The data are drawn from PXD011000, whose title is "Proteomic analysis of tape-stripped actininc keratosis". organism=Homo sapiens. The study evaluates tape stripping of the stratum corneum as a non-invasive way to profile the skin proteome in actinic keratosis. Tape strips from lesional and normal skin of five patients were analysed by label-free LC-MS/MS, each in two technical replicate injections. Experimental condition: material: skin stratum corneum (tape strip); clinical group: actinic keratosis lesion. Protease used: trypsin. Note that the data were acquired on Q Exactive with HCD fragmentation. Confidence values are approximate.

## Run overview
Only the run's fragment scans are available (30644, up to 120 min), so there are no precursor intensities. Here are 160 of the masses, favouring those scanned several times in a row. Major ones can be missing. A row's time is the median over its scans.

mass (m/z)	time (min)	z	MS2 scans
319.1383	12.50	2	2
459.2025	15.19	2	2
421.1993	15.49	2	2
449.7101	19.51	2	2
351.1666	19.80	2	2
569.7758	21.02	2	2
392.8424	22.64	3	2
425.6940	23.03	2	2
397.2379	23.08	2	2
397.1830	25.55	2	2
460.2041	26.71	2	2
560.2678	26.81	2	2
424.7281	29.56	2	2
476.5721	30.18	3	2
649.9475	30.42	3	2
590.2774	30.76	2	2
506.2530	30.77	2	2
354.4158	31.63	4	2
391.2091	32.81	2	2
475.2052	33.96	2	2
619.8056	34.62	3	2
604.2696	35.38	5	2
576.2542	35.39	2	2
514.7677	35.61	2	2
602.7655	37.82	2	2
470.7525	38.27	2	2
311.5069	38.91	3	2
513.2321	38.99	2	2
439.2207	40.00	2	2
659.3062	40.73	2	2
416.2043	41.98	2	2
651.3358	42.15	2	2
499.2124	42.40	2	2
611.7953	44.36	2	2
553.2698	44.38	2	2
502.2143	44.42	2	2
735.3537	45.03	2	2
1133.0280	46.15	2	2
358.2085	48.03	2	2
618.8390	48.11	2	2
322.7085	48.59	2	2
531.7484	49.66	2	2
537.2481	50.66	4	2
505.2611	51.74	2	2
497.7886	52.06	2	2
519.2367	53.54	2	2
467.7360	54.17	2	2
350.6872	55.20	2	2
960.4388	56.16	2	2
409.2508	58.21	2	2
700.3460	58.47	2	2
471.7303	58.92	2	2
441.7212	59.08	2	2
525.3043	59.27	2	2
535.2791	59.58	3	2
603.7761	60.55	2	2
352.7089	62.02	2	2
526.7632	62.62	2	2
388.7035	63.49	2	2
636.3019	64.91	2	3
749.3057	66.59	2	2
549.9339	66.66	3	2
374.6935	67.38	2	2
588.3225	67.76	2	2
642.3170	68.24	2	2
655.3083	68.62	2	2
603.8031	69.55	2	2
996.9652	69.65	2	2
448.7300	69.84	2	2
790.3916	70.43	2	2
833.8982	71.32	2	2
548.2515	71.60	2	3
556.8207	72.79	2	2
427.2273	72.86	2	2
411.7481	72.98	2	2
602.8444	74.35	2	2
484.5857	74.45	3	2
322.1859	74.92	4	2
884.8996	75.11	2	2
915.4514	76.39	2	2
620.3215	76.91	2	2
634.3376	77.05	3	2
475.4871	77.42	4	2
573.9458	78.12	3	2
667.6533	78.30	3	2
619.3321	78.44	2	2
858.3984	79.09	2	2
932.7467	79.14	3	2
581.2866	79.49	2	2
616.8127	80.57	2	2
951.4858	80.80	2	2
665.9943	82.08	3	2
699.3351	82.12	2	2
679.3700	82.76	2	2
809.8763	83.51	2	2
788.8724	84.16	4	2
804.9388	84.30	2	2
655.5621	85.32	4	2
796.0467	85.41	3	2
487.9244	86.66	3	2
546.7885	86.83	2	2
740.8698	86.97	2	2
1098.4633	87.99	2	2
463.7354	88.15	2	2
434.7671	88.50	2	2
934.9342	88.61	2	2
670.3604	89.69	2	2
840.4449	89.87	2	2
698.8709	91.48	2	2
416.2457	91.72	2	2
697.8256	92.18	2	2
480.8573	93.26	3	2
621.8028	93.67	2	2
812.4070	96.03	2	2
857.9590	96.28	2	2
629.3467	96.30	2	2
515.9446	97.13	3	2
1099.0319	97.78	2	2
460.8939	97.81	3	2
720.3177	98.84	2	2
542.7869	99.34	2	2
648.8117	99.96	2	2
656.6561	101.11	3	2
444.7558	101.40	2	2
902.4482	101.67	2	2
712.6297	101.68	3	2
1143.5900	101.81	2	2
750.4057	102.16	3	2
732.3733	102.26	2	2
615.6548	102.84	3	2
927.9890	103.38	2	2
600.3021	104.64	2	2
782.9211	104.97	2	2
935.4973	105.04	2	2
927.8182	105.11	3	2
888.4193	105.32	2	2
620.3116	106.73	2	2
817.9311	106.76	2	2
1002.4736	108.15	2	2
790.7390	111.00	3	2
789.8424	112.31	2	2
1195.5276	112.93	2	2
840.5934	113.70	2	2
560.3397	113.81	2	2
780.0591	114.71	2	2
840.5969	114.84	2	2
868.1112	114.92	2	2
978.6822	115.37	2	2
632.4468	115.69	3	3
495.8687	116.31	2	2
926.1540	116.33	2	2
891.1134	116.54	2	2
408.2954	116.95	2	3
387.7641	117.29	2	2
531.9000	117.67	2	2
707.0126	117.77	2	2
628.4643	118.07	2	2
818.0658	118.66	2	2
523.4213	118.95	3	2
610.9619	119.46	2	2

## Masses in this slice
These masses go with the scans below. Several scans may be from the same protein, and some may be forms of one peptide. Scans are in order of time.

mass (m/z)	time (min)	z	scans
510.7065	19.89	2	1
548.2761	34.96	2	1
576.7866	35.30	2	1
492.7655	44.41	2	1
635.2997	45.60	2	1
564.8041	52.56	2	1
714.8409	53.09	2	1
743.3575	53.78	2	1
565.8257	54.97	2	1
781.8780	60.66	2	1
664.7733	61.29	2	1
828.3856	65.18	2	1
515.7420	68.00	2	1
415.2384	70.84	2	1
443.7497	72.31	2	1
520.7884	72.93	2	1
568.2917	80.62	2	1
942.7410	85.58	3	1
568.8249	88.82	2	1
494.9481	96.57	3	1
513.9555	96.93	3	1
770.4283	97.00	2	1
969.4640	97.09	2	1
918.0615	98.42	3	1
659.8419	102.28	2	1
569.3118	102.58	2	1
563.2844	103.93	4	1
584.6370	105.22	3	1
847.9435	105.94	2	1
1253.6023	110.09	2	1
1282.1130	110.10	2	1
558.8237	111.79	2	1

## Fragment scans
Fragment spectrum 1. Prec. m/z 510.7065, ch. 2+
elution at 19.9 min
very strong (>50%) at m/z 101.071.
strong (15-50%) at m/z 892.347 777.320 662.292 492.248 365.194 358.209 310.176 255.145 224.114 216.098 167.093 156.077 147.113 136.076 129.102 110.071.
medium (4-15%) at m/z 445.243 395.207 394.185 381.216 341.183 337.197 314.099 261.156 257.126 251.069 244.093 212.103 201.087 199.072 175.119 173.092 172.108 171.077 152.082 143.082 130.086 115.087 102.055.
Fragment ions: 101.071 = a1 | 129.102 = y1-18 | 130.086 = y1-17 | 147.113 = y1 | 212.103 = int(PN) | 216.098 = a2 | 244.093 = b2 | 261.156 = y2 | 341.183 = y3-17 | 358.209 = y3 | 445.243 = y4 | 662.292 = y6 | 777.320 = y7 | 892.347 = y8
Rank 1: [Carbamidomethyl]-ADDGC[Carbamidomethyl]SPNK - good, 85%; else something unlisted - speculative, 15%

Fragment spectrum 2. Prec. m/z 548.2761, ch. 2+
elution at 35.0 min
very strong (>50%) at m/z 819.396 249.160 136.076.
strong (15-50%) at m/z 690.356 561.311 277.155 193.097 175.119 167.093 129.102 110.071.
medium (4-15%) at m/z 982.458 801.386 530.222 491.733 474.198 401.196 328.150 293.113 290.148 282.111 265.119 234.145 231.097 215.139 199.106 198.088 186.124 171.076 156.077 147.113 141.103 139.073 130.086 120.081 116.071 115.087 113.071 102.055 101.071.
Fragment ions: 102.055 = imm(E) | 136.076 = imm(Y) | 175.119 = y1 | 249.160 = a2 | 265.119 = int(YE-28) | 277.155 = b2 | 293.113 = int(YE) | 401.196 = y7-18^2+ | 491.733 = y8^2+ | 561.311 = y5 | 690.356 = y6 | 801.386 = y7-18 | 819.396 = y7 | 982.458 = y8
Rank 1: LYEEGSNKR - firm, 99%

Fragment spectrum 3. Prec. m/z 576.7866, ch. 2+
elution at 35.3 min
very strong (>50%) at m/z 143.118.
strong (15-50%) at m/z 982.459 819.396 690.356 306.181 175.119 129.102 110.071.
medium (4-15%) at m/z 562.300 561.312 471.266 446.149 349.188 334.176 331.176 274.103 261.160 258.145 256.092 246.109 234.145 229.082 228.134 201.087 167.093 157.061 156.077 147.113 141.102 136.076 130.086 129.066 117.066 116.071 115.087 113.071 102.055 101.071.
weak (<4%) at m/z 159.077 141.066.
Against scan 2, the neutral mass is about 57.02 Da heavier. Shared peaks include scan 2's y1, y5, y6, y7 and y8. Moved by the same mass: scan 2's b2 to 334.176.
Fragment ions: 102.055 = imm(E) | 136.076 = imm(Y) | 143.118 = a1 | 175.119 = y1 | 256.092 = int(EGS-18) | 274.103 = int(EGS) | 306.181 = a2 | 334.176 = b2 | 561.312 = y5 | 690.356 = y6 | 819.396 = y7 | 982.459 = y8
Rank 1: [Carbamidomethyl]-LYEEGSNKR - good, 85%; else something unlisted - speculative, 15%

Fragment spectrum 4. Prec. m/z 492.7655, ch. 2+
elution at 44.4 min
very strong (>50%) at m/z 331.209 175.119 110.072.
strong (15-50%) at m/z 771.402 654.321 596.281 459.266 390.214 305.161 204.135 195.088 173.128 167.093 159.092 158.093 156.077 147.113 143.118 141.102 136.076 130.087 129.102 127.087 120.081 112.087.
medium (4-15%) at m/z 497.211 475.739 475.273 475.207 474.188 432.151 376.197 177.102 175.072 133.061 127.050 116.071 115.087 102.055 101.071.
Fragment ions: nothing assigned
Rank 1: no peptide assigned

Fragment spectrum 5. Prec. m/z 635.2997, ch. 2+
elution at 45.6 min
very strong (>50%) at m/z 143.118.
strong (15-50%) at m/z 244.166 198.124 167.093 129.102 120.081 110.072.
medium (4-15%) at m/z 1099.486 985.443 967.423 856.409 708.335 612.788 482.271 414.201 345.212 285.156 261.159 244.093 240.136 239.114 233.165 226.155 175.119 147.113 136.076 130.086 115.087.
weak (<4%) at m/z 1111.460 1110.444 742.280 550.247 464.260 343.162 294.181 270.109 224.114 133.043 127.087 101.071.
Fragment ions: 110.072 = imm(H) | 129.102 = y1-18 | 130.086 = y1-17 | 133.043 = imm(C(cam)) | 143.118 = a1 | 147.113 = y1 | 226.155 = y2-18 | 239.114 = int(HT) | 244.093 = int(NE) | 244.166 = y2 | 285.156 = b2 | 345.212 = y3 | 414.201 = b3 | 464.260 = y4-18 | 482.271 = y4 | 550.247 = y9^2+ | 967.423 = y8-18 | 985.443 = y8 | 1099.486 = y9
Rank 1: [Carbamidomethyl]-LNEC[Carbamidomethyl]VDHTPK - good, 85%; else something unlisted - speculative, 15%

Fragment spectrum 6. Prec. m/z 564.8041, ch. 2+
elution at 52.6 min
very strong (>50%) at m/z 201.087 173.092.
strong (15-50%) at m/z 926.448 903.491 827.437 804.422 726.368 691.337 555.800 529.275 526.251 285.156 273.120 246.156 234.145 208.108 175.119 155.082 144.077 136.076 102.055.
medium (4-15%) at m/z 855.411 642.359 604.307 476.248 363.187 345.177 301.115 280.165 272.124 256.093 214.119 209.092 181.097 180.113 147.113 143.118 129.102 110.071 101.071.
Fragment ions: 101.071 = a1 | 102.055 = imm(E) | 175.119 = y1 | 208.108 = b2-18 | 209.092 = b2-17 | 246.156 = y2 | 476.248 = y4 | 555.800 = parent-18^2+ | 604.307 = y5 | 691.337 = y6 | 804.422 = y7 | 903.491 = y8
Rank 1: QPVLSQTEAR - firm, 99%

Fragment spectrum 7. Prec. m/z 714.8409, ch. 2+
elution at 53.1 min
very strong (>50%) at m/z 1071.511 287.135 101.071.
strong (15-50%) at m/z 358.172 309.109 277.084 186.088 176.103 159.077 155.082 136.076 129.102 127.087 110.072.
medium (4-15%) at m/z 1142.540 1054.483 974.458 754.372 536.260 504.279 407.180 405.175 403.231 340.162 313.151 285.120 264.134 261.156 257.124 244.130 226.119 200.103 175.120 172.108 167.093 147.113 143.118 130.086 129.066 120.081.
Fragment ions: 101.071 = imm(Q) | 127.087 = int(PG-28) | 129.102 = y1-18 | 130.086 = y1-17 | 136.076 = imm(Y) | 147.113 = y1 | 155.082 = int(PG) | 159.077 = b2 | 172.108 = int(QA-28) | 186.088 = int(GQ) | 200.103 = int(QA) | 226.119 = int(APG) | 244.130 = y2-17 | 257.124 = int(GQA) | 261.156 = y2 | 287.135 = b3 | 340.162 = b4-18 | 358.172 = b4 | 403.231 = y4 | 405.175 = int(PGYS) | 504.279 = y5 | 536.260 = y10^2+ | 754.372 = y7 | 974.458 = y9 | 1054.483 = y10-17 | 1071.511 = y10 | 1142.540 = y11
Rank 1: TGQAPGYSYTAANK - firm, 99%

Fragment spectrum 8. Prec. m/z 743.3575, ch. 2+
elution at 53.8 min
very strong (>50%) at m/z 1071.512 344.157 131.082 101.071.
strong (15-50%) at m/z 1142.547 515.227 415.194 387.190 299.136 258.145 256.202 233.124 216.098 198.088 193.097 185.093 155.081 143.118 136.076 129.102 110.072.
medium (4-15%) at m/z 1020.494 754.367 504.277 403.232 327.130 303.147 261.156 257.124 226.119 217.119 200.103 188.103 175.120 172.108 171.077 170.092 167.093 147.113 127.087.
Fragment ions: 101.071 = imm(Q) | 127.087 = int(PG-28) | 129.102 = y1-18 | 131.082 = a1 | 136.076 = imm(Y) | 147.113 = y1 | 155.081 = int(PG) | 172.108 = int(QA-28) | 188.103 = a2 | 198.088 = b2-18 | 200.103 = int(QA) | 216.098 = b2 | 226.119 = int(APG) | 257.124 = int(GQA) | 261.156 = y2 | 327.130 = b3-17 | 344.157 = b3 | 403.232 = y4 | 415.194 = b4 | 504.277 = y5 | 754.367 = y7 | 1071.512 = y10 | 1142.547 = y11
Rank 1: [Carbamidomethyl]-TGQAPGYSYTAANK - tentative, 40%; else something unlisted - tentative, 60%

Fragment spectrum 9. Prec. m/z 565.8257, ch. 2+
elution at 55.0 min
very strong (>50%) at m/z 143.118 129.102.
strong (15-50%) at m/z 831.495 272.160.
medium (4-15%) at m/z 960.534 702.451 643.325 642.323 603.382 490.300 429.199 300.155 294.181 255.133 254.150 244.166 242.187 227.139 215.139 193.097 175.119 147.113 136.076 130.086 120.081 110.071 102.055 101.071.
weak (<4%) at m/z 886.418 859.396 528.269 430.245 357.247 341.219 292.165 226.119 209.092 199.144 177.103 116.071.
Fragment ions: 102.055 = imm(E) | 129.102 = y1-18 | 130.086 = y1-17 | 143.118 = a1 | 147.113 = y1 | 215.139 = int(LT) | 272.160 = a2 | 300.155 = b2 | 429.199 = b3 | 490.300 = y4 | 528.269 = b4 | 603.382 = y5 | 702.451 = y6 | 831.495 = y7 | 960.534 = y8
Rank 1: [Carbamidomethyl]-LEEVLTNKK - good, 85%; else something unlisted - speculative, 15%

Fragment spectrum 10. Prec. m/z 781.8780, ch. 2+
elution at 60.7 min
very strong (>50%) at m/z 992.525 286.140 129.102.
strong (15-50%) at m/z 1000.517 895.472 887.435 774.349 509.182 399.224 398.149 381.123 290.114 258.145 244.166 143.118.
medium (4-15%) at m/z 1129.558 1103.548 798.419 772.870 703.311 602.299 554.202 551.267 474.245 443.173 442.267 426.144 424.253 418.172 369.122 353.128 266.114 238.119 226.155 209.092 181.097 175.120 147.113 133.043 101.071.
Fragment ions: 101.071 = imm(Q) | 129.102 = y1-18 | 133.043 = imm(C(cam)) | 147.113 = y1 | 226.155 = y2-18 | 244.166 = y2 | 266.114 = b2-17 | 424.253 = y4-18 | 426.144 = b3-17 | 442.267 = y4 | 443.173 = b3 | 551.267 = int(PPPVC[Carbamidomethyl]) | 554.202 = b4-17 | 602.299 = y5 | 772.870 = parent-18^2+ | 798.419 = y7 | 895.472 = y8 | 992.525 = y9 | 1103.548 = y10-17
Rank 1: [Carbamidomethyl]-QPC[Carbamidomethyl]QPPPVC[Carbamidomethyl]PTPK - tentative, 50%; else something unlisted - tentative, 50%

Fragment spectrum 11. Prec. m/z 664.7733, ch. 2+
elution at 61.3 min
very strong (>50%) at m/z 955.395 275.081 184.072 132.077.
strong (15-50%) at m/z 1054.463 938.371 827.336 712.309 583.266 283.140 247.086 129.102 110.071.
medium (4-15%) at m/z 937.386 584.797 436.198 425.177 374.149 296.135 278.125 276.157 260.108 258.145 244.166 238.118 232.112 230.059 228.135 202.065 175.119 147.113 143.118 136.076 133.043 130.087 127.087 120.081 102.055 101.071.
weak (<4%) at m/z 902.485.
Fragment ions: 101.071 = imm(Q) | 102.055 = imm(E) | 120.081 = imm(F) | 133.043 = imm(C(cam)) | 175.119 = y1 | 228.135 = int(VQ) | 232.112 = int(C[Carbamidomethyl]V-28) | 247.086 = a2 | 260.108 = int(C[Carbamidomethyl]V) | 275.081 = b2 | 374.149 = b3 | 436.198 = y3 | 583.266 = y4 | 712.309 = y5 | 827.336 = y6 | 937.386 = y7-18 | 938.371 = y7-17 | 955.395 = y7 | 1054.463 = y8
Rank 1: [Carbamidomethyl]-GC[Carbamidomethyl]VQDEFC[Carbamidomethyl]TR - good, 85%; else something unlisted - speculative, 15%

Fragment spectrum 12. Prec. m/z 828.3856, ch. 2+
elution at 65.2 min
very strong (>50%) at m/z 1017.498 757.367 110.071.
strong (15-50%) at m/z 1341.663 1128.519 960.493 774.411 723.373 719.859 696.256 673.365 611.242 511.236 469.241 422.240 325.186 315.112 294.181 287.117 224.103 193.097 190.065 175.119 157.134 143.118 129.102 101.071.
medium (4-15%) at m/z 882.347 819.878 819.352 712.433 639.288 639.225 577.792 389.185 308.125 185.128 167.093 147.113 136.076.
Fragment ions: 101.071 = imm(Q) | 129.102 = y1-18 | 136.076 = imm(Y) | 147.113 = y1 | 190.065 = a1 | 287.117 = a2 | 294.181 = int(PPV) | 315.112 = b2 | 325.186 = int(PVQ) | 389.185 = int(QPY) | 422.240 = int(PPVQ) | 511.236 = b4 | 639.288 = b5 | 719.859 = y12^2+ | 757.367 = y6 | 819.878 = parent-17^2+ | 1128.519 = y9-17 | 1341.663 = y11
Rank 1: [Carbamidomethyl]-C[Carbamidomethyl]PPVQPYPPC[Carbamidomethyl]QQK - good, 90%

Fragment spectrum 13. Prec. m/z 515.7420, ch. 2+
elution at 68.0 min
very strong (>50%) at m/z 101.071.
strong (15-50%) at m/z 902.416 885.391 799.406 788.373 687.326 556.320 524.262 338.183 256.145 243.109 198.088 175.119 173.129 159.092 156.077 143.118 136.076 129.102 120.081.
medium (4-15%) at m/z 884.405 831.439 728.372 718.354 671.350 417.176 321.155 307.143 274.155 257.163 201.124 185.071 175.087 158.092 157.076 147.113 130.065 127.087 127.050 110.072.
Fragment ions: 101.071 = a1 | 136.076 = imm(Y) | 158.092 = y1-17 | 159.092 = imm(W) | 175.119 = y1 | 243.109 = b2 | 321.155 = y2-17 | 338.183 = y2 | 524.262 = y3 | 687.326 = y4 | 788.373 = y5 | 884.405 = y6-18 | 885.391 = y6-17 | 902.416 = y6
Rank 1: [Carbamidomethyl]-ANTYWYR - good, 85%; else something unlisted - speculative, 15%

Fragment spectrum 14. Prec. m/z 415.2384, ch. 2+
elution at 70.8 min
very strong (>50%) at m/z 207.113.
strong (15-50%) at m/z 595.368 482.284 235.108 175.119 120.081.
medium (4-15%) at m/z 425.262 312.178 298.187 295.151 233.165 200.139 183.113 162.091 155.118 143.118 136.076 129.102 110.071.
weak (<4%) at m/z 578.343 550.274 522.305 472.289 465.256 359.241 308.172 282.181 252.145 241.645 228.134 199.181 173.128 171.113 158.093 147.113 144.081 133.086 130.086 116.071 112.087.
Fragment ions: 110.071 = imm(H) | 112.087 = imm(R-17) | 120.081 = imm(F) | 143.118 = int(LG-28) | 158.093 = y1-17 | 171.113 = int(LG) | 175.119 = y1 | 207.113 = a2 | 235.108 = b2 | 241.645 = y4^2+ | 295.151 = y2-17 | 298.187 = y5^2+ | 308.172 = int(GIH) | 312.178 = y2 | 425.262 = y3 | 465.256 = y4-17 | 482.284 = y4 | 578.343 = y5-17 | 595.368 = y5
Rank 1: SFLGIHR - firm, 99%

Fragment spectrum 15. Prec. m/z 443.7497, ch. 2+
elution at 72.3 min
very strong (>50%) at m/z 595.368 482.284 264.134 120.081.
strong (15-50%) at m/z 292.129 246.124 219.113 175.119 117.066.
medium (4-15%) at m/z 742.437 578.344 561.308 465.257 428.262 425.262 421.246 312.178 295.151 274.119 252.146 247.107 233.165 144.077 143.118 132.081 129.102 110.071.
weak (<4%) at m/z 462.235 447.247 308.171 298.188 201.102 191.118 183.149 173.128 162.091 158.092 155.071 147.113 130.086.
Compared with scan 14, this peptide measures about 57.02 Da heavier. The peaks in common include scan 14's y1, y2, y3, y4, y5 and y5^2+. Shifted by that mass: scan 14's b2 to 292.129.
Fragment ions: 110.071 = imm(H) | 117.066 = a1 | 120.081 = imm(F) | 158.092 = y1-17 | 175.119 = y1 | 264.134 = a2 | 274.119 = b2-18 | 292.129 = b2 | 295.151 = y2-17 | 298.188 = y5^2+ | 308.171 = int(GIH) | 312.178 = y2 | 425.262 = y3 | 462.235 = b4 | 465.257 = y4-17 | 482.284 = y4 | 578.344 = y5-17 | 595.368 = y5 | 742.437 = y6
Rank 1: [Carbamidomethyl]-SFLGIHR - good, 85%; else something unlisted - speculative, 15%

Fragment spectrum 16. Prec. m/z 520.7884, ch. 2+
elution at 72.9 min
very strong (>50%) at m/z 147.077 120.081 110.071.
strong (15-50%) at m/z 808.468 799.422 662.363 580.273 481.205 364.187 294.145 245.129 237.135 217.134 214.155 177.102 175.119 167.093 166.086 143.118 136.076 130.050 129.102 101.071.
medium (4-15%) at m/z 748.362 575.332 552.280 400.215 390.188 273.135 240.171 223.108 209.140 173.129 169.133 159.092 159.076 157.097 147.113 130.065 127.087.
Fragment ions: 101.071 = a1 | 110.071 = imm(H) | 159.092 = imm(W) | 175.119 = y1 | 214.155 = a2 | 400.215 = y6^2+ | 575.332 = y4 | 662.363 = y5 | 799.422 = y6
Rank 1: [Carbamidomethyl]-AIHSWLTR - tentative, 45%; else something unlisted - tentative, 55%

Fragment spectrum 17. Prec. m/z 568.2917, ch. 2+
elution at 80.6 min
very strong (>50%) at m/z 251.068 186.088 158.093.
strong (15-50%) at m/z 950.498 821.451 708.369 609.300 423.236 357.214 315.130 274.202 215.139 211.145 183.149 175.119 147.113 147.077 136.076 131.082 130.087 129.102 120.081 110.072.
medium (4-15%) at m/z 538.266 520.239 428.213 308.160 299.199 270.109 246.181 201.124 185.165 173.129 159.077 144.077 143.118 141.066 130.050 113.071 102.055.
Fragment ions: 102.055 = imm(E) | 120.081 = imm(F) | 158.093 = a2 | 175.119 = y1 | 186.088 = b2 | 315.130 = b3 | 423.236 = y3 | 428.213 = b4 | 538.266 = y4 | 609.300 = y5 | 708.369 = y6 | 821.451 = y7 | 950.498 = y8
Rank 1: [Carbamidomethyl]-GAEIVADTFR - fair, 70%; else something unlisted - speculative, 30%

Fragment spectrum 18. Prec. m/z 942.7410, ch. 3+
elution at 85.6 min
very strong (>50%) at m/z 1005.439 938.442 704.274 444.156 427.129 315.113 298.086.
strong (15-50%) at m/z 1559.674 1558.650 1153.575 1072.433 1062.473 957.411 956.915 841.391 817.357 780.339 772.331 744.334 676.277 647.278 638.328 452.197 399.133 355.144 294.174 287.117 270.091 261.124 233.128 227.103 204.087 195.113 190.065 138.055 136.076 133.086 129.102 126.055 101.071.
Fragment ions: 101.071 = imm(Q) | 129.102 = y1-18 | 136.076 = imm(Y) | 190.065 = a1 | 195.113 = int(PP) | 227.103 = int(PE) | 233.128 = int(PY-28) | 261.124 = int(PY) | 287.117 = a2 | 315.113 = b2 | 355.144 = int(PPC[Carbamidomethyl]) | 444.156 = b3 | 452.197 = int(PPPC[Carbamidomethyl]) | 647.278 = y5 | 676.277 = a5 | 704.274 = b5 | 744.334 = y6 | 817.357 = b6 | 841.391 = y7 | 938.442 = y8 | 956.915 = y16^2+ | 957.411 = y16^2+ 13C | 1005.439 = y17^2+
Rank 1: [Carbamidomethyl]-C[Carbamidomethyl]PEPYLPPPC[Carbamidomethyl]PPEHC[Carbamidomethyl]PPPPC[Carbamidomethyl]QDK - speculative, 35%; else something unlisted - fair, 65%

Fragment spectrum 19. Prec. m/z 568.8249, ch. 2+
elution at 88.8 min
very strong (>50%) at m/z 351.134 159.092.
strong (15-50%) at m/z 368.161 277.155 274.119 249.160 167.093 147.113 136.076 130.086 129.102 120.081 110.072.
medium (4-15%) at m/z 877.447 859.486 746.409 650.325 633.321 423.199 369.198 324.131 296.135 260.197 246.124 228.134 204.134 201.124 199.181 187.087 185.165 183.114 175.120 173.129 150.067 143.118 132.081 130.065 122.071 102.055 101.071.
Fragment ions: 102.055 = imm(E) | 110.072 = imm(H) | 129.102 = y1-18 | 130.086 = y1-17 | 147.113 = y1 | 167.093 = a1 | 260.197 = y2 | 296.135 = a2 | 324.131 = b2 | 423.199 = b3 | 650.325 = b5 | 877.447 = b7
Rank 1: [Carbamidomethyl]-HEVININLK - tentative, 60%; else H[Carbamidomethyl]EVININLK - speculative, 10%; else something unlisted - speculative, 30%

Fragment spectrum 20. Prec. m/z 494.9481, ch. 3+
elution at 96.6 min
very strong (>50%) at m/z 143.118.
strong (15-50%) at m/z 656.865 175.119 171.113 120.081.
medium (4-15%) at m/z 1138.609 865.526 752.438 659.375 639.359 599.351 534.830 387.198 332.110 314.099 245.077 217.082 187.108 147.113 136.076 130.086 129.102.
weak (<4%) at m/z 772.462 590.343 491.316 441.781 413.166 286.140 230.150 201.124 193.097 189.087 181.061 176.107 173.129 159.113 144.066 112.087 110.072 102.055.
Fragment ions: 102.055 = imm(E) | 112.087 = imm(R-17) | 143.118 = a2 | 159.113 = int(SV-28) | 171.113 = b2 | 175.119 = y1 | 187.108 = int(SV) | 189.087 = int(ES-28) | 217.082 = int(ES) | 245.077 = int(DE) | 286.140 = b3 | 314.099 = int(DES-18) | 332.110 = int(DES) | 387.198 = y3 | 441.781 = y7^2+ | 491.316 = y8^2+ | 534.830 = y9^2+ | 590.343 = y10-18^2+ | 599.351 = y10^2+ | 639.359 = y5-17 | 656.865 = y11^2+ | 752.438 = y6-17 | 865.526 = y7-17
Rank 1: AVDESVLLLRPDR - firm, 99%

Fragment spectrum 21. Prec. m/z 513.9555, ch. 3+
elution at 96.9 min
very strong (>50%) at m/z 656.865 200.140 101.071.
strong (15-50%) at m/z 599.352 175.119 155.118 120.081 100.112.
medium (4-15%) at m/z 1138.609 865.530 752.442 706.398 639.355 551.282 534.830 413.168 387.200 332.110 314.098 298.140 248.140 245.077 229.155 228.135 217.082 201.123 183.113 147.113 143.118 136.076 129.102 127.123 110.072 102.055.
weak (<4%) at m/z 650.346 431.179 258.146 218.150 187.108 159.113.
Relative to scan 20, this peptide measures about 57.02 Da heavier. Shared peaks include scan 20's y1, y3, y9^2+, y10^2+ and y11^2+. Moved by the same mass: that scan's b2 to 228.135.
Fragment ions: 101.071 = a1 | 102.055 = imm(E) | 159.113 = int(SV-28) | 175.119 = y1 | 187.108 = int(SV) | 200.140 = a2 | 217.082 = int(ES) | 228.135 = b2 | 245.077 = int(DE) | 314.098 = int(DES-18) | 332.110 = int(DES) | 387.200 = y3 | 431.179 = int(VDES) | 534.830 = y9^2+ | 599.352 = y10^2+ | 639.355 = y5-17 | 656.865 = y11^2+ | 706.398 = y12^2+ | 752.442 = y6-17 | 865.530 = y7-17
Rank 1: [Carbamidomethyl]-AVDESVLLLRPDR - fair, 80%; else something unlisted - speculative, 20%

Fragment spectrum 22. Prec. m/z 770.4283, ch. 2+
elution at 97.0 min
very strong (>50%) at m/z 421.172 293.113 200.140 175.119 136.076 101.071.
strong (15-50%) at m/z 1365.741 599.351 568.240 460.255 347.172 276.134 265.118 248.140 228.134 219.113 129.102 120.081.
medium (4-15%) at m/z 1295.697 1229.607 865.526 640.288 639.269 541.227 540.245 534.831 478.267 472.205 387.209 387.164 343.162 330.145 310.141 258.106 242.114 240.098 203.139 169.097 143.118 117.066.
Fragment ions: 101.071 = a1 | 175.119 = y1 | 200.140 = a2 | 228.134 = b2 | 343.162 = b3 | 472.205 = b4 | 534.831 = y9^2+ | 541.227 = b5-18 | 599.351 = y10^2+ | 640.288 = b6-18 | 865.526 = y7-17 | 1295.697 = y11-17 | 1365.741 = b12
Rank 1: [Carbamidomethyl]-AVDESVLLLRPDR - speculative, 35%; else something unlisted - fair, 65%

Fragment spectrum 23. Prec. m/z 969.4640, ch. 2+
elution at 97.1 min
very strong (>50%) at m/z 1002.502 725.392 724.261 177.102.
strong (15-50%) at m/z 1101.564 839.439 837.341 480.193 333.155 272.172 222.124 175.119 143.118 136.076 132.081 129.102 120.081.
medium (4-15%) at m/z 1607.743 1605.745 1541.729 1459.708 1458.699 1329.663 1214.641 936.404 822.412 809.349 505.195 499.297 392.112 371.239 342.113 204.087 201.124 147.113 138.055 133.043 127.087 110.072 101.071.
Fragment ions: 101.071 = imm(Q) | 120.081 = imm(F) | 136.076 = imm(Y) | 175.119 = y1 | 177.102 = a1 | 272.172 = y2 | 333.155 = b2 | 371.239 = y3 | 392.112 = int(M[Oxidation]ED) | 480.193 = b3 | 499.297 = y4 | 505.195 = int(M[Oxidation]EDL) | 724.261 = b5 | 725.392 = y6 | 809.349 = a6 | 822.412 = y7-17 | 837.341 = b6 | 839.439 = y7 | 936.404 = b7 | 1002.502 = y8 | 1101.564 = y9 | 1214.641 = y10 | 1329.663 = y11 | 1458.699 = y12 | 1459.708 = y12 13C | 1605.745 = y13
Rank 1: [Carbamidomethyl]-FQM[Oxidation]EDLVYNPEQVPR - tentative, 40%; else something unlisted - tentative, 60%

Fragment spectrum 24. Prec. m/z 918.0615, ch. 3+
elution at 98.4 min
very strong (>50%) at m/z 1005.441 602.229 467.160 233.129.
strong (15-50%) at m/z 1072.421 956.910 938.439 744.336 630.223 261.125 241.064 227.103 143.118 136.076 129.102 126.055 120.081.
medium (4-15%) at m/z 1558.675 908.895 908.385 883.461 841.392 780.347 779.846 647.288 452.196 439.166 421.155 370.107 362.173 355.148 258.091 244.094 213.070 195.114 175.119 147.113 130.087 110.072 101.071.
Fragment ions: 101.071 = imm(Q) | 110.072 = imm(H) | 129.102 = y1-18 | 130.087 = y1-17 | 136.076 = imm(Y) | 147.113 = y1 | 195.114 = int(PP) | 213.070 = a2 | 227.103 = int(PE) | 233.129 = int(PY-28) | 241.064 = b2 | 244.094 = int(QD) | 258.091 = int(PC[Carbamidomethyl]) | 261.125 = int(PY) | 370.107 = b3 | 439.166 = a4 | 452.196 = int(PPPC[Carbamidomethyl]) | 467.160 = b4 | 602.229 = a5 | 630.223 = b5 | 647.288 = y5 | 744.336 = y6 | 779.846 = y13^2+ | 780.347 = y13^2+ 13C | 841.392 = y7 | 908.385 = y15^2+ | 938.439 = y8 | 956.910 = y16^2+ | 1005.441 = y17^2+ | 1558.675 = y13
Rank 1: C[Pyro-carbamidomethyl]PEPYLPPPC[Carbamidomethyl]PPEHC[Carbamidomethyl]PPPPC[Carbamidomethyl]QDK - fair, 75%; else something unlisted - speculative, 25%

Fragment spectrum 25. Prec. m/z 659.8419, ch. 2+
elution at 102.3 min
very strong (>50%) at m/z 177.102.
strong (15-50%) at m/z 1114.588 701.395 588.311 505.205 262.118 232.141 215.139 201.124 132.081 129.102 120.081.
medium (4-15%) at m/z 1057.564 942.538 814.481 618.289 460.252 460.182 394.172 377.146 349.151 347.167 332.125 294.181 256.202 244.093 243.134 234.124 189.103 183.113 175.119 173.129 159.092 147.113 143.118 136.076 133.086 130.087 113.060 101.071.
Fragment ions: 101.071 = imm(Q) | 120.081 = imm(F) | 175.119 = y1 | 177.102 = a1 | 232.141 = y2 | 234.124 = a2 | 244.093 = int(DQ) | 262.118 = b2 | 347.167 = y3 | 349.151 = a3 | 377.146 = b3 | 460.252 = y4 | 505.205 = b4 | 588.311 = y5 | 618.289 = b5 | 701.395 = y6 | 814.481 = y7 | 942.538 = y8 | 1057.564 = y9 | 1114.588 = y10
Rank 1: [Carbamidomethyl]-FGDQLLQIDGR - good, 85%; else something unlisted - speculative, 15%

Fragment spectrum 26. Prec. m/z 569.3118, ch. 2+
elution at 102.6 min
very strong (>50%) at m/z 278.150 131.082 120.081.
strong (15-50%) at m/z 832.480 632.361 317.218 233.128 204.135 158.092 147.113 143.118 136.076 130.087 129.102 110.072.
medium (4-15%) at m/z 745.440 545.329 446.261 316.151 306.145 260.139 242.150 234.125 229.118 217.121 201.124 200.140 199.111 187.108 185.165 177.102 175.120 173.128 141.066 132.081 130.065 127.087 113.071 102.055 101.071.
Fragment ions: 102.055 = imm(E) | 120.081 = imm(F) | 129.102 = y1-18 | 130.087 = y1-17 | 131.082 = a1 | 147.113 = y1 | 173.128 = int(SL-28) | 187.108 = y2-17 | 201.124 = int(SL) | 204.135 = y2 | 229.118 = int(VE) | 278.150 = a2 | 306.145 = b2 | 316.151 = int(SVE) | 317.218 = y3 | 446.261 = y4 | 545.329 = y5 | 632.361 = y6 | 745.440 = y7 | 832.480 = y8
Rank 1: [Carbamidomethyl]-TFSLSVEIGK - tentative, 60%; else something unlisted - tentative, 40%

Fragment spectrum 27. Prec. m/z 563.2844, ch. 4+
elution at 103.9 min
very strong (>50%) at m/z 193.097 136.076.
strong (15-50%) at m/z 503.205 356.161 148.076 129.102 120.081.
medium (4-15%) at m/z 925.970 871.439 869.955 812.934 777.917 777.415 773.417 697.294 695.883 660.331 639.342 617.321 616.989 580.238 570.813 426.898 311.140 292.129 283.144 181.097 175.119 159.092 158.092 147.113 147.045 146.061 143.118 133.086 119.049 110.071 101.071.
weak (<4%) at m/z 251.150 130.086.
Fragment ions: 101.071 = imm(Q) | 110.071 = imm(H) | 120.081 = imm(F) | 136.076 = imm(Y) | 158.092 = y1-17 | 175.119 = y1 | 193.097 = a1 | 251.150 = int(LH) | 283.144 = int(FY-28) | 292.129 = int(YQ) | 311.140 = int(FY) | 356.161 = a2 | 570.813 = y9^2+ | 639.342 = y10^2+ | 695.883 = y11^2+ | 697.294 = b5 | 777.415 = y12^2+ | 777.917 = y12^2+ 13C | 812.934 = y13^2+ | 869.955 = y14^2+ | 871.439 = y7
Rank 1: [Carbamidomethyl]-YYQNAYLHLRPFYSTTR - tentative, 60%; else something unlisted - tentative, 40%

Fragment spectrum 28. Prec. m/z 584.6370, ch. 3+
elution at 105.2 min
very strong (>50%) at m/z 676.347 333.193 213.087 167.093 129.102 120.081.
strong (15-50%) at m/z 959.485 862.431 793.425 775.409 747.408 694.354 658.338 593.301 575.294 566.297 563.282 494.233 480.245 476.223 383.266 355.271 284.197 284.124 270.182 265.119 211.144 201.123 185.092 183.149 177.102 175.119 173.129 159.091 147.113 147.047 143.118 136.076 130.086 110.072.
Fragment ions: 110.072 = imm(H) | 129.102 = y1-18 | 130.086 = y1-17 | 147.113 = y1 | 159.091 = imm(W) | 173.129 = int(VT-28) | 185.092 = int(PD-28) | 201.123 = int(VT) | 213.087 = int(PD) | 284.124 = int(PDA) | 333.193 = y2 | 476.223 = b4-18 | 480.245 = y8^2+ | 494.233 = b4 | 563.282 = y4 | 575.294 = b5-18 | 593.301 = b5 | 676.347 = b6-18 | 694.354 = b6 | 747.408 = y6 | 775.409 = b7-18 | 793.425 = b7 | 862.431 = y7 | 959.485 = y8
Rank 1: EAVH[Carbamidomethyl]VTVPDAITEWK - tentative, 45%; else [Carbamidomethyl]-EAVHVTVPDAITEWK - speculative, 25%; else E[Carbamidomethyl]AVHVTVPDAITEWK - speculative, 5%; else something unlisted - speculative, 25%

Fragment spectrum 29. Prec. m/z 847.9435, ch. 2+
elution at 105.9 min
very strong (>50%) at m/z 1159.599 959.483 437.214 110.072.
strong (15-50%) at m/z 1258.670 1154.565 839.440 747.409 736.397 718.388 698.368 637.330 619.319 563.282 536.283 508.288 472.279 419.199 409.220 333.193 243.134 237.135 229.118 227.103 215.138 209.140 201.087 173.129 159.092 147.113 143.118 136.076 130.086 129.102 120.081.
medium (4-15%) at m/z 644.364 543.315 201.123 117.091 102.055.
Fragment ions: 102.055 = a1 | 110.072 = imm(H) | 129.102 = y1-18 | 130.086 = y1-17 | 147.113 = y1 | 159.092 = imm(W) | 173.129 = int(VT-28) | 201.087 = b2 | 201.123 = int(VT) | 209.140 = int(VH-28) | 215.138 = int(IT) | 237.135 = int(VH) | 333.193 = y2 | 409.220 = a4 | 419.199 = b4-18 | 437.214 = b4 | 508.288 = a5 | 536.283 = b5 | 563.282 = y4 | 619.319 = b6-18 | 637.330 = b6 | 698.368 = y12^2+ | 718.388 = b7-18 | 736.397 = b7 | 747.409 = y6 | 959.483 = y8 | 1159.599 = y10 | 1258.670 = y11
Rank 1: EAVHVTVPDAITEWK - firm, 99%

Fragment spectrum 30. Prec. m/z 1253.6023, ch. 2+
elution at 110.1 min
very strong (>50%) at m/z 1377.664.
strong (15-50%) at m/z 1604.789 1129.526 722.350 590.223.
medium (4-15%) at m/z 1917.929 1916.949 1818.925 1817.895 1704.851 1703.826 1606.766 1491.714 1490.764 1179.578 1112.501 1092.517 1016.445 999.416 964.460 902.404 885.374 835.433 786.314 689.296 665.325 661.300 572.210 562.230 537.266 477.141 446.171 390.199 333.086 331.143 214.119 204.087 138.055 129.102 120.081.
Fragment ions: 120.081 = imm(F) | 129.102 = y1-18 | 214.119 = int(VN) | 331.143 = int(C[Carbamidomethyl]GI) | 333.086 = int(DC[Carbamidomethyl]G) | 390.199 = y4 | 446.171 = int(DC[Carbamidomethyl]GI) | 477.141 = b5 | 537.266 = y5 | 562.230 = a6 | 572.210 = b6-18 | 590.223 = b6 | 661.300 = a7 | 665.325 = y7 | 689.296 = b7 | 722.350 = y8 | 786.314 = b8-17 | 835.433 = y9 | 885.374 = b9-17 | 902.404 = b9 | 964.460 = y10 | 999.416 = b10-17 | 1016.445 = b10 | 1092.517 = y12 | 1112.501 = b11-17 | 1129.526 = b11 | 1179.578 = y13 | 1377.664 = y15 | 1490.764 = y16 | 1604.789 = y17 | 1703.826 = y18 | 1817.895 = y19 | 1916.949 = y20
Rank 1: GSDC[Carbamidomethyl]GIVNVNIPTSGAEIGGAFGGEK - firm, 99%

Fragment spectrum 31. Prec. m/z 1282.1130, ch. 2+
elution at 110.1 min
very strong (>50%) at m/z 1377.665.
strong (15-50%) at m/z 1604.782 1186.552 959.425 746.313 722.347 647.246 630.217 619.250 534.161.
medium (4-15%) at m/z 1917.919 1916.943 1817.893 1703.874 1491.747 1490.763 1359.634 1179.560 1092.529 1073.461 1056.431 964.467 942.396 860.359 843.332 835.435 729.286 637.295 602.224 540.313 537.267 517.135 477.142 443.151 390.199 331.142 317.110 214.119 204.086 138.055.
Compared with scan 30, this peptide measures about 57.02 Da heavier. Shared peaks include that scan's y10, y12, y13, y15, y16, y17, y19 and y20. Moved by the same mass: scan 30's b5 to 534.161, b6 to 647.246, b7 to 746.313, b9 to 959.425, b10 to 1073.461.
Fragment ions: 214.119 = int(VN) | 317.110 = b3 | 331.142 = int(C[Carbamidomethyl]GI) | 390.199 = y4 | 477.142 = b4 | 534.161 = b5 | 537.267 = y5 | 619.250 = a6 | 647.246 = b6 | 722.347 = y8 | 746.313 = b7 | 835.435 = y9 | 843.332 = b8-17 | 860.359 = b8 | 942.396 = b9-17 | 959.425 = b9 | 964.467 = y10 | 1056.431 = b10-17 | 1073.461 = b10 | 1092.529 = y12 | 1179.560 = y13 | 1186.552 = b11 | 1359.634 = y15-18 | 1377.665 = y15 | 1490.763 = y16 | 1604.782 = y17 | 1703.874 = y18 | 1817.893 = y19 | 1916.943 = y20
Rank 1: [Carbamidomethyl]-GSDC[Carbamidomethyl]GIVNVNIPTSGAEIGGAFGGEK - fair, 65%; else something unlisted - speculative, 35%

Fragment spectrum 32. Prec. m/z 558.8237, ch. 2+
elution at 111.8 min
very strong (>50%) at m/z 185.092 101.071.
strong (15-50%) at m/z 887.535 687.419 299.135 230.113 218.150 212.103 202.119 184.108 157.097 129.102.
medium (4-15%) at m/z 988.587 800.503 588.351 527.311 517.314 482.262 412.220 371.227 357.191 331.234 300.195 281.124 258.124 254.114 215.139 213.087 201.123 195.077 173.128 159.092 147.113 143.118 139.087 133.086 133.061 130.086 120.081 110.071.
Fragment ions: 101.071 = a1 | 129.102 = y1-18 | 130.086 = y1-17 | 147.113 = y1 | 159.092 = imm(W) | 201.123 = y2-17 | 202.119 = a2 | 212.103 = b2-18 | 218.150 = y2 | 230.113 = b2 | 258.124 = int(AW) | 299.135 = b3-18 | 331.234 = y3 | 357.191 = int(VAW) | 371.227 = int(SIVA) | 412.220 = b4-18 | 517.314 = y4 | 588.351 = y5 | 687.419 = y6 | 800.503 = y7 | 887.535 = y8 | 988.587 = y9
Rank 1: [Carbamidomethyl]-ATSIVAWLAK - good, 85%; else something unlisted - speculative, 15%

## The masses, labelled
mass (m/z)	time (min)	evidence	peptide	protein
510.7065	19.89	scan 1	[Carbamidomethyl]-ADDGC[Carbamidomethyl]SPNK	LYPD3
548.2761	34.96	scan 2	LYEEGSNKR	PSMA3
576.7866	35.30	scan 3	[Carbamidomethyl]-LYEEGSNKR	PSMA3
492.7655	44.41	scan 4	unassigned	-
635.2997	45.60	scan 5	[Carbamidomethyl]-LNEC[Carbamidomethyl]VDHTPK	GSTO1
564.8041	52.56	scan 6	QPVLSQTEAR	PSMB4
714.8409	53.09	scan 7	TGQAPGYSYTAANK	CYCS
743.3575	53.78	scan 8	[Carbamidomethyl]-TGQAPGYSYTAANK (only a guess)	CYCS, if the peptide is right
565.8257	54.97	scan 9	[Carbamidomethyl]-LEEVLTNKK	GSTO1
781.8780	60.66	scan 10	[Carbamidomethyl]-QPC[Carbamidomethyl]QPPPVC[Carbamidomethyl]PTPK (uncertain)	SPRR2G (or a close relative), if the peptide is right
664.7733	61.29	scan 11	[Carbamidomethyl]-GC[Carbamidomethyl]VQDEFC[Carbamidomethyl]TR	LYPD3
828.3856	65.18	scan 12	[Carbamidomethyl]-C[Carbamidomethyl]PPVQPYPPC[Carbamidomethyl]QQK	SPRR2G
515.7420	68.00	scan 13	[Carbamidomethyl]-ANTYWYR	A2ML1
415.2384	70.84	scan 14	SFLGIHR	A2ML1
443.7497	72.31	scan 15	[Carbamidomethyl]-SFLGIHR	A2ML1
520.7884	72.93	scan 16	[Carbamidomethyl]-AIHSWLTR (only a guess)	PSMB4, if the peptide is right
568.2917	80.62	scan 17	[Carbamidomethyl]-GAEIVADTFR (uncertain)	DDAH2, if the peptide is right
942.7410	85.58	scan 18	[Carbamidomethyl]-C[Carbamidomethyl]PEPYLPPPC[Carbamidomethyl]PPEHC[Carbamidomethyl]PPPPC[Carbamidomethyl]QDK (only a guess)	SPRR2G, if the peptide is right
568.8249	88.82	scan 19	[Carbamidomethyl]-HEVININLK (uncertain)	GSTO1, if the peptide is right
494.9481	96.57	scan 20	AVDESVLLLRPDR	A2ML1
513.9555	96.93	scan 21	[Carbamidomethyl]-AVDESVLLLRPDR (uncertain)	A2ML1, if the peptide is right
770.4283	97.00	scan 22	[Carbamidomethyl]-AVDESVLLLRPDR (only a guess)	A2ML1, if the peptide is right
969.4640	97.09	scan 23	[Carbamidomethyl]-FQM[Oxidation]EDLVYNPEQVPR (only a guess)	A2ML1, if the peptide is right
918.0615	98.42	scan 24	C[Pyro-carbamidomethyl]PEPYLPPPC[Carbamidomethyl]PPEHC[Carbamidomethyl]PPPPC[Carbamidomethyl]QDK (uncertain)	SPRR2G, if the peptide is right
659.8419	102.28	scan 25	[Carbamidomethyl]-FGDQLLQIDGR	SDCBP2
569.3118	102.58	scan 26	[Carbamidomethyl]-TFSLSVEIGK (uncertain)	A2ML1, if the peptide is right
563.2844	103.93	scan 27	[Carbamidomethyl]-YYQNAYLHLRPFYSTTR (uncertain)	A2ML1, if the peptide is right
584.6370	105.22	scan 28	EAVH[Carbamidomethyl]VTVPDAITEWK (only a guess)	A2ML1, if the peptide is right
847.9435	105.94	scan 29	EAVHVTVPDAITEWK	A2ML1
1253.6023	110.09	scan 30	GSDC[Carbamidomethyl]GIVNVNIPTSGAEIGGAFGGEK	ALDH7A1
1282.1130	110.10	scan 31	[Carbamidomethyl]-GSDC[Carbamidomethyl]GIVNVNIPTSGAEIGGAFGGEK (uncertain)	ALDH7A1, if the peptide is right
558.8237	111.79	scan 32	[Carbamidomethyl]-ATSIVAWLAK	A2ML1

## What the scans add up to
- Scans 1 and 11: 2 peptides of Ly6/PLAUR domain-containing protein 3 (LYPD3, O95274). These scans cover residues 40-48 and 192-201 of its 346 residues.
- Scans 5 and 9: 2 peptides of Glutathione S-transferase omega-1 (GSTO1, P78417). These scans cover residues 153-161 and 189-198 of its 241 residues. Scan 19 may belong here too.
- Scans 13, 14, 15, 20, 29 and 32: 5 peptides of Alpha-2-macroglobulin-like protein 1 (A2ML1, A8K2U0). These scans cover residues 262-268, 451-457, 593-605, 750-764 and 1218-1227 of its 1454 residues. Scans 21, 22, 23, 26, 27 and 28 may belong here too.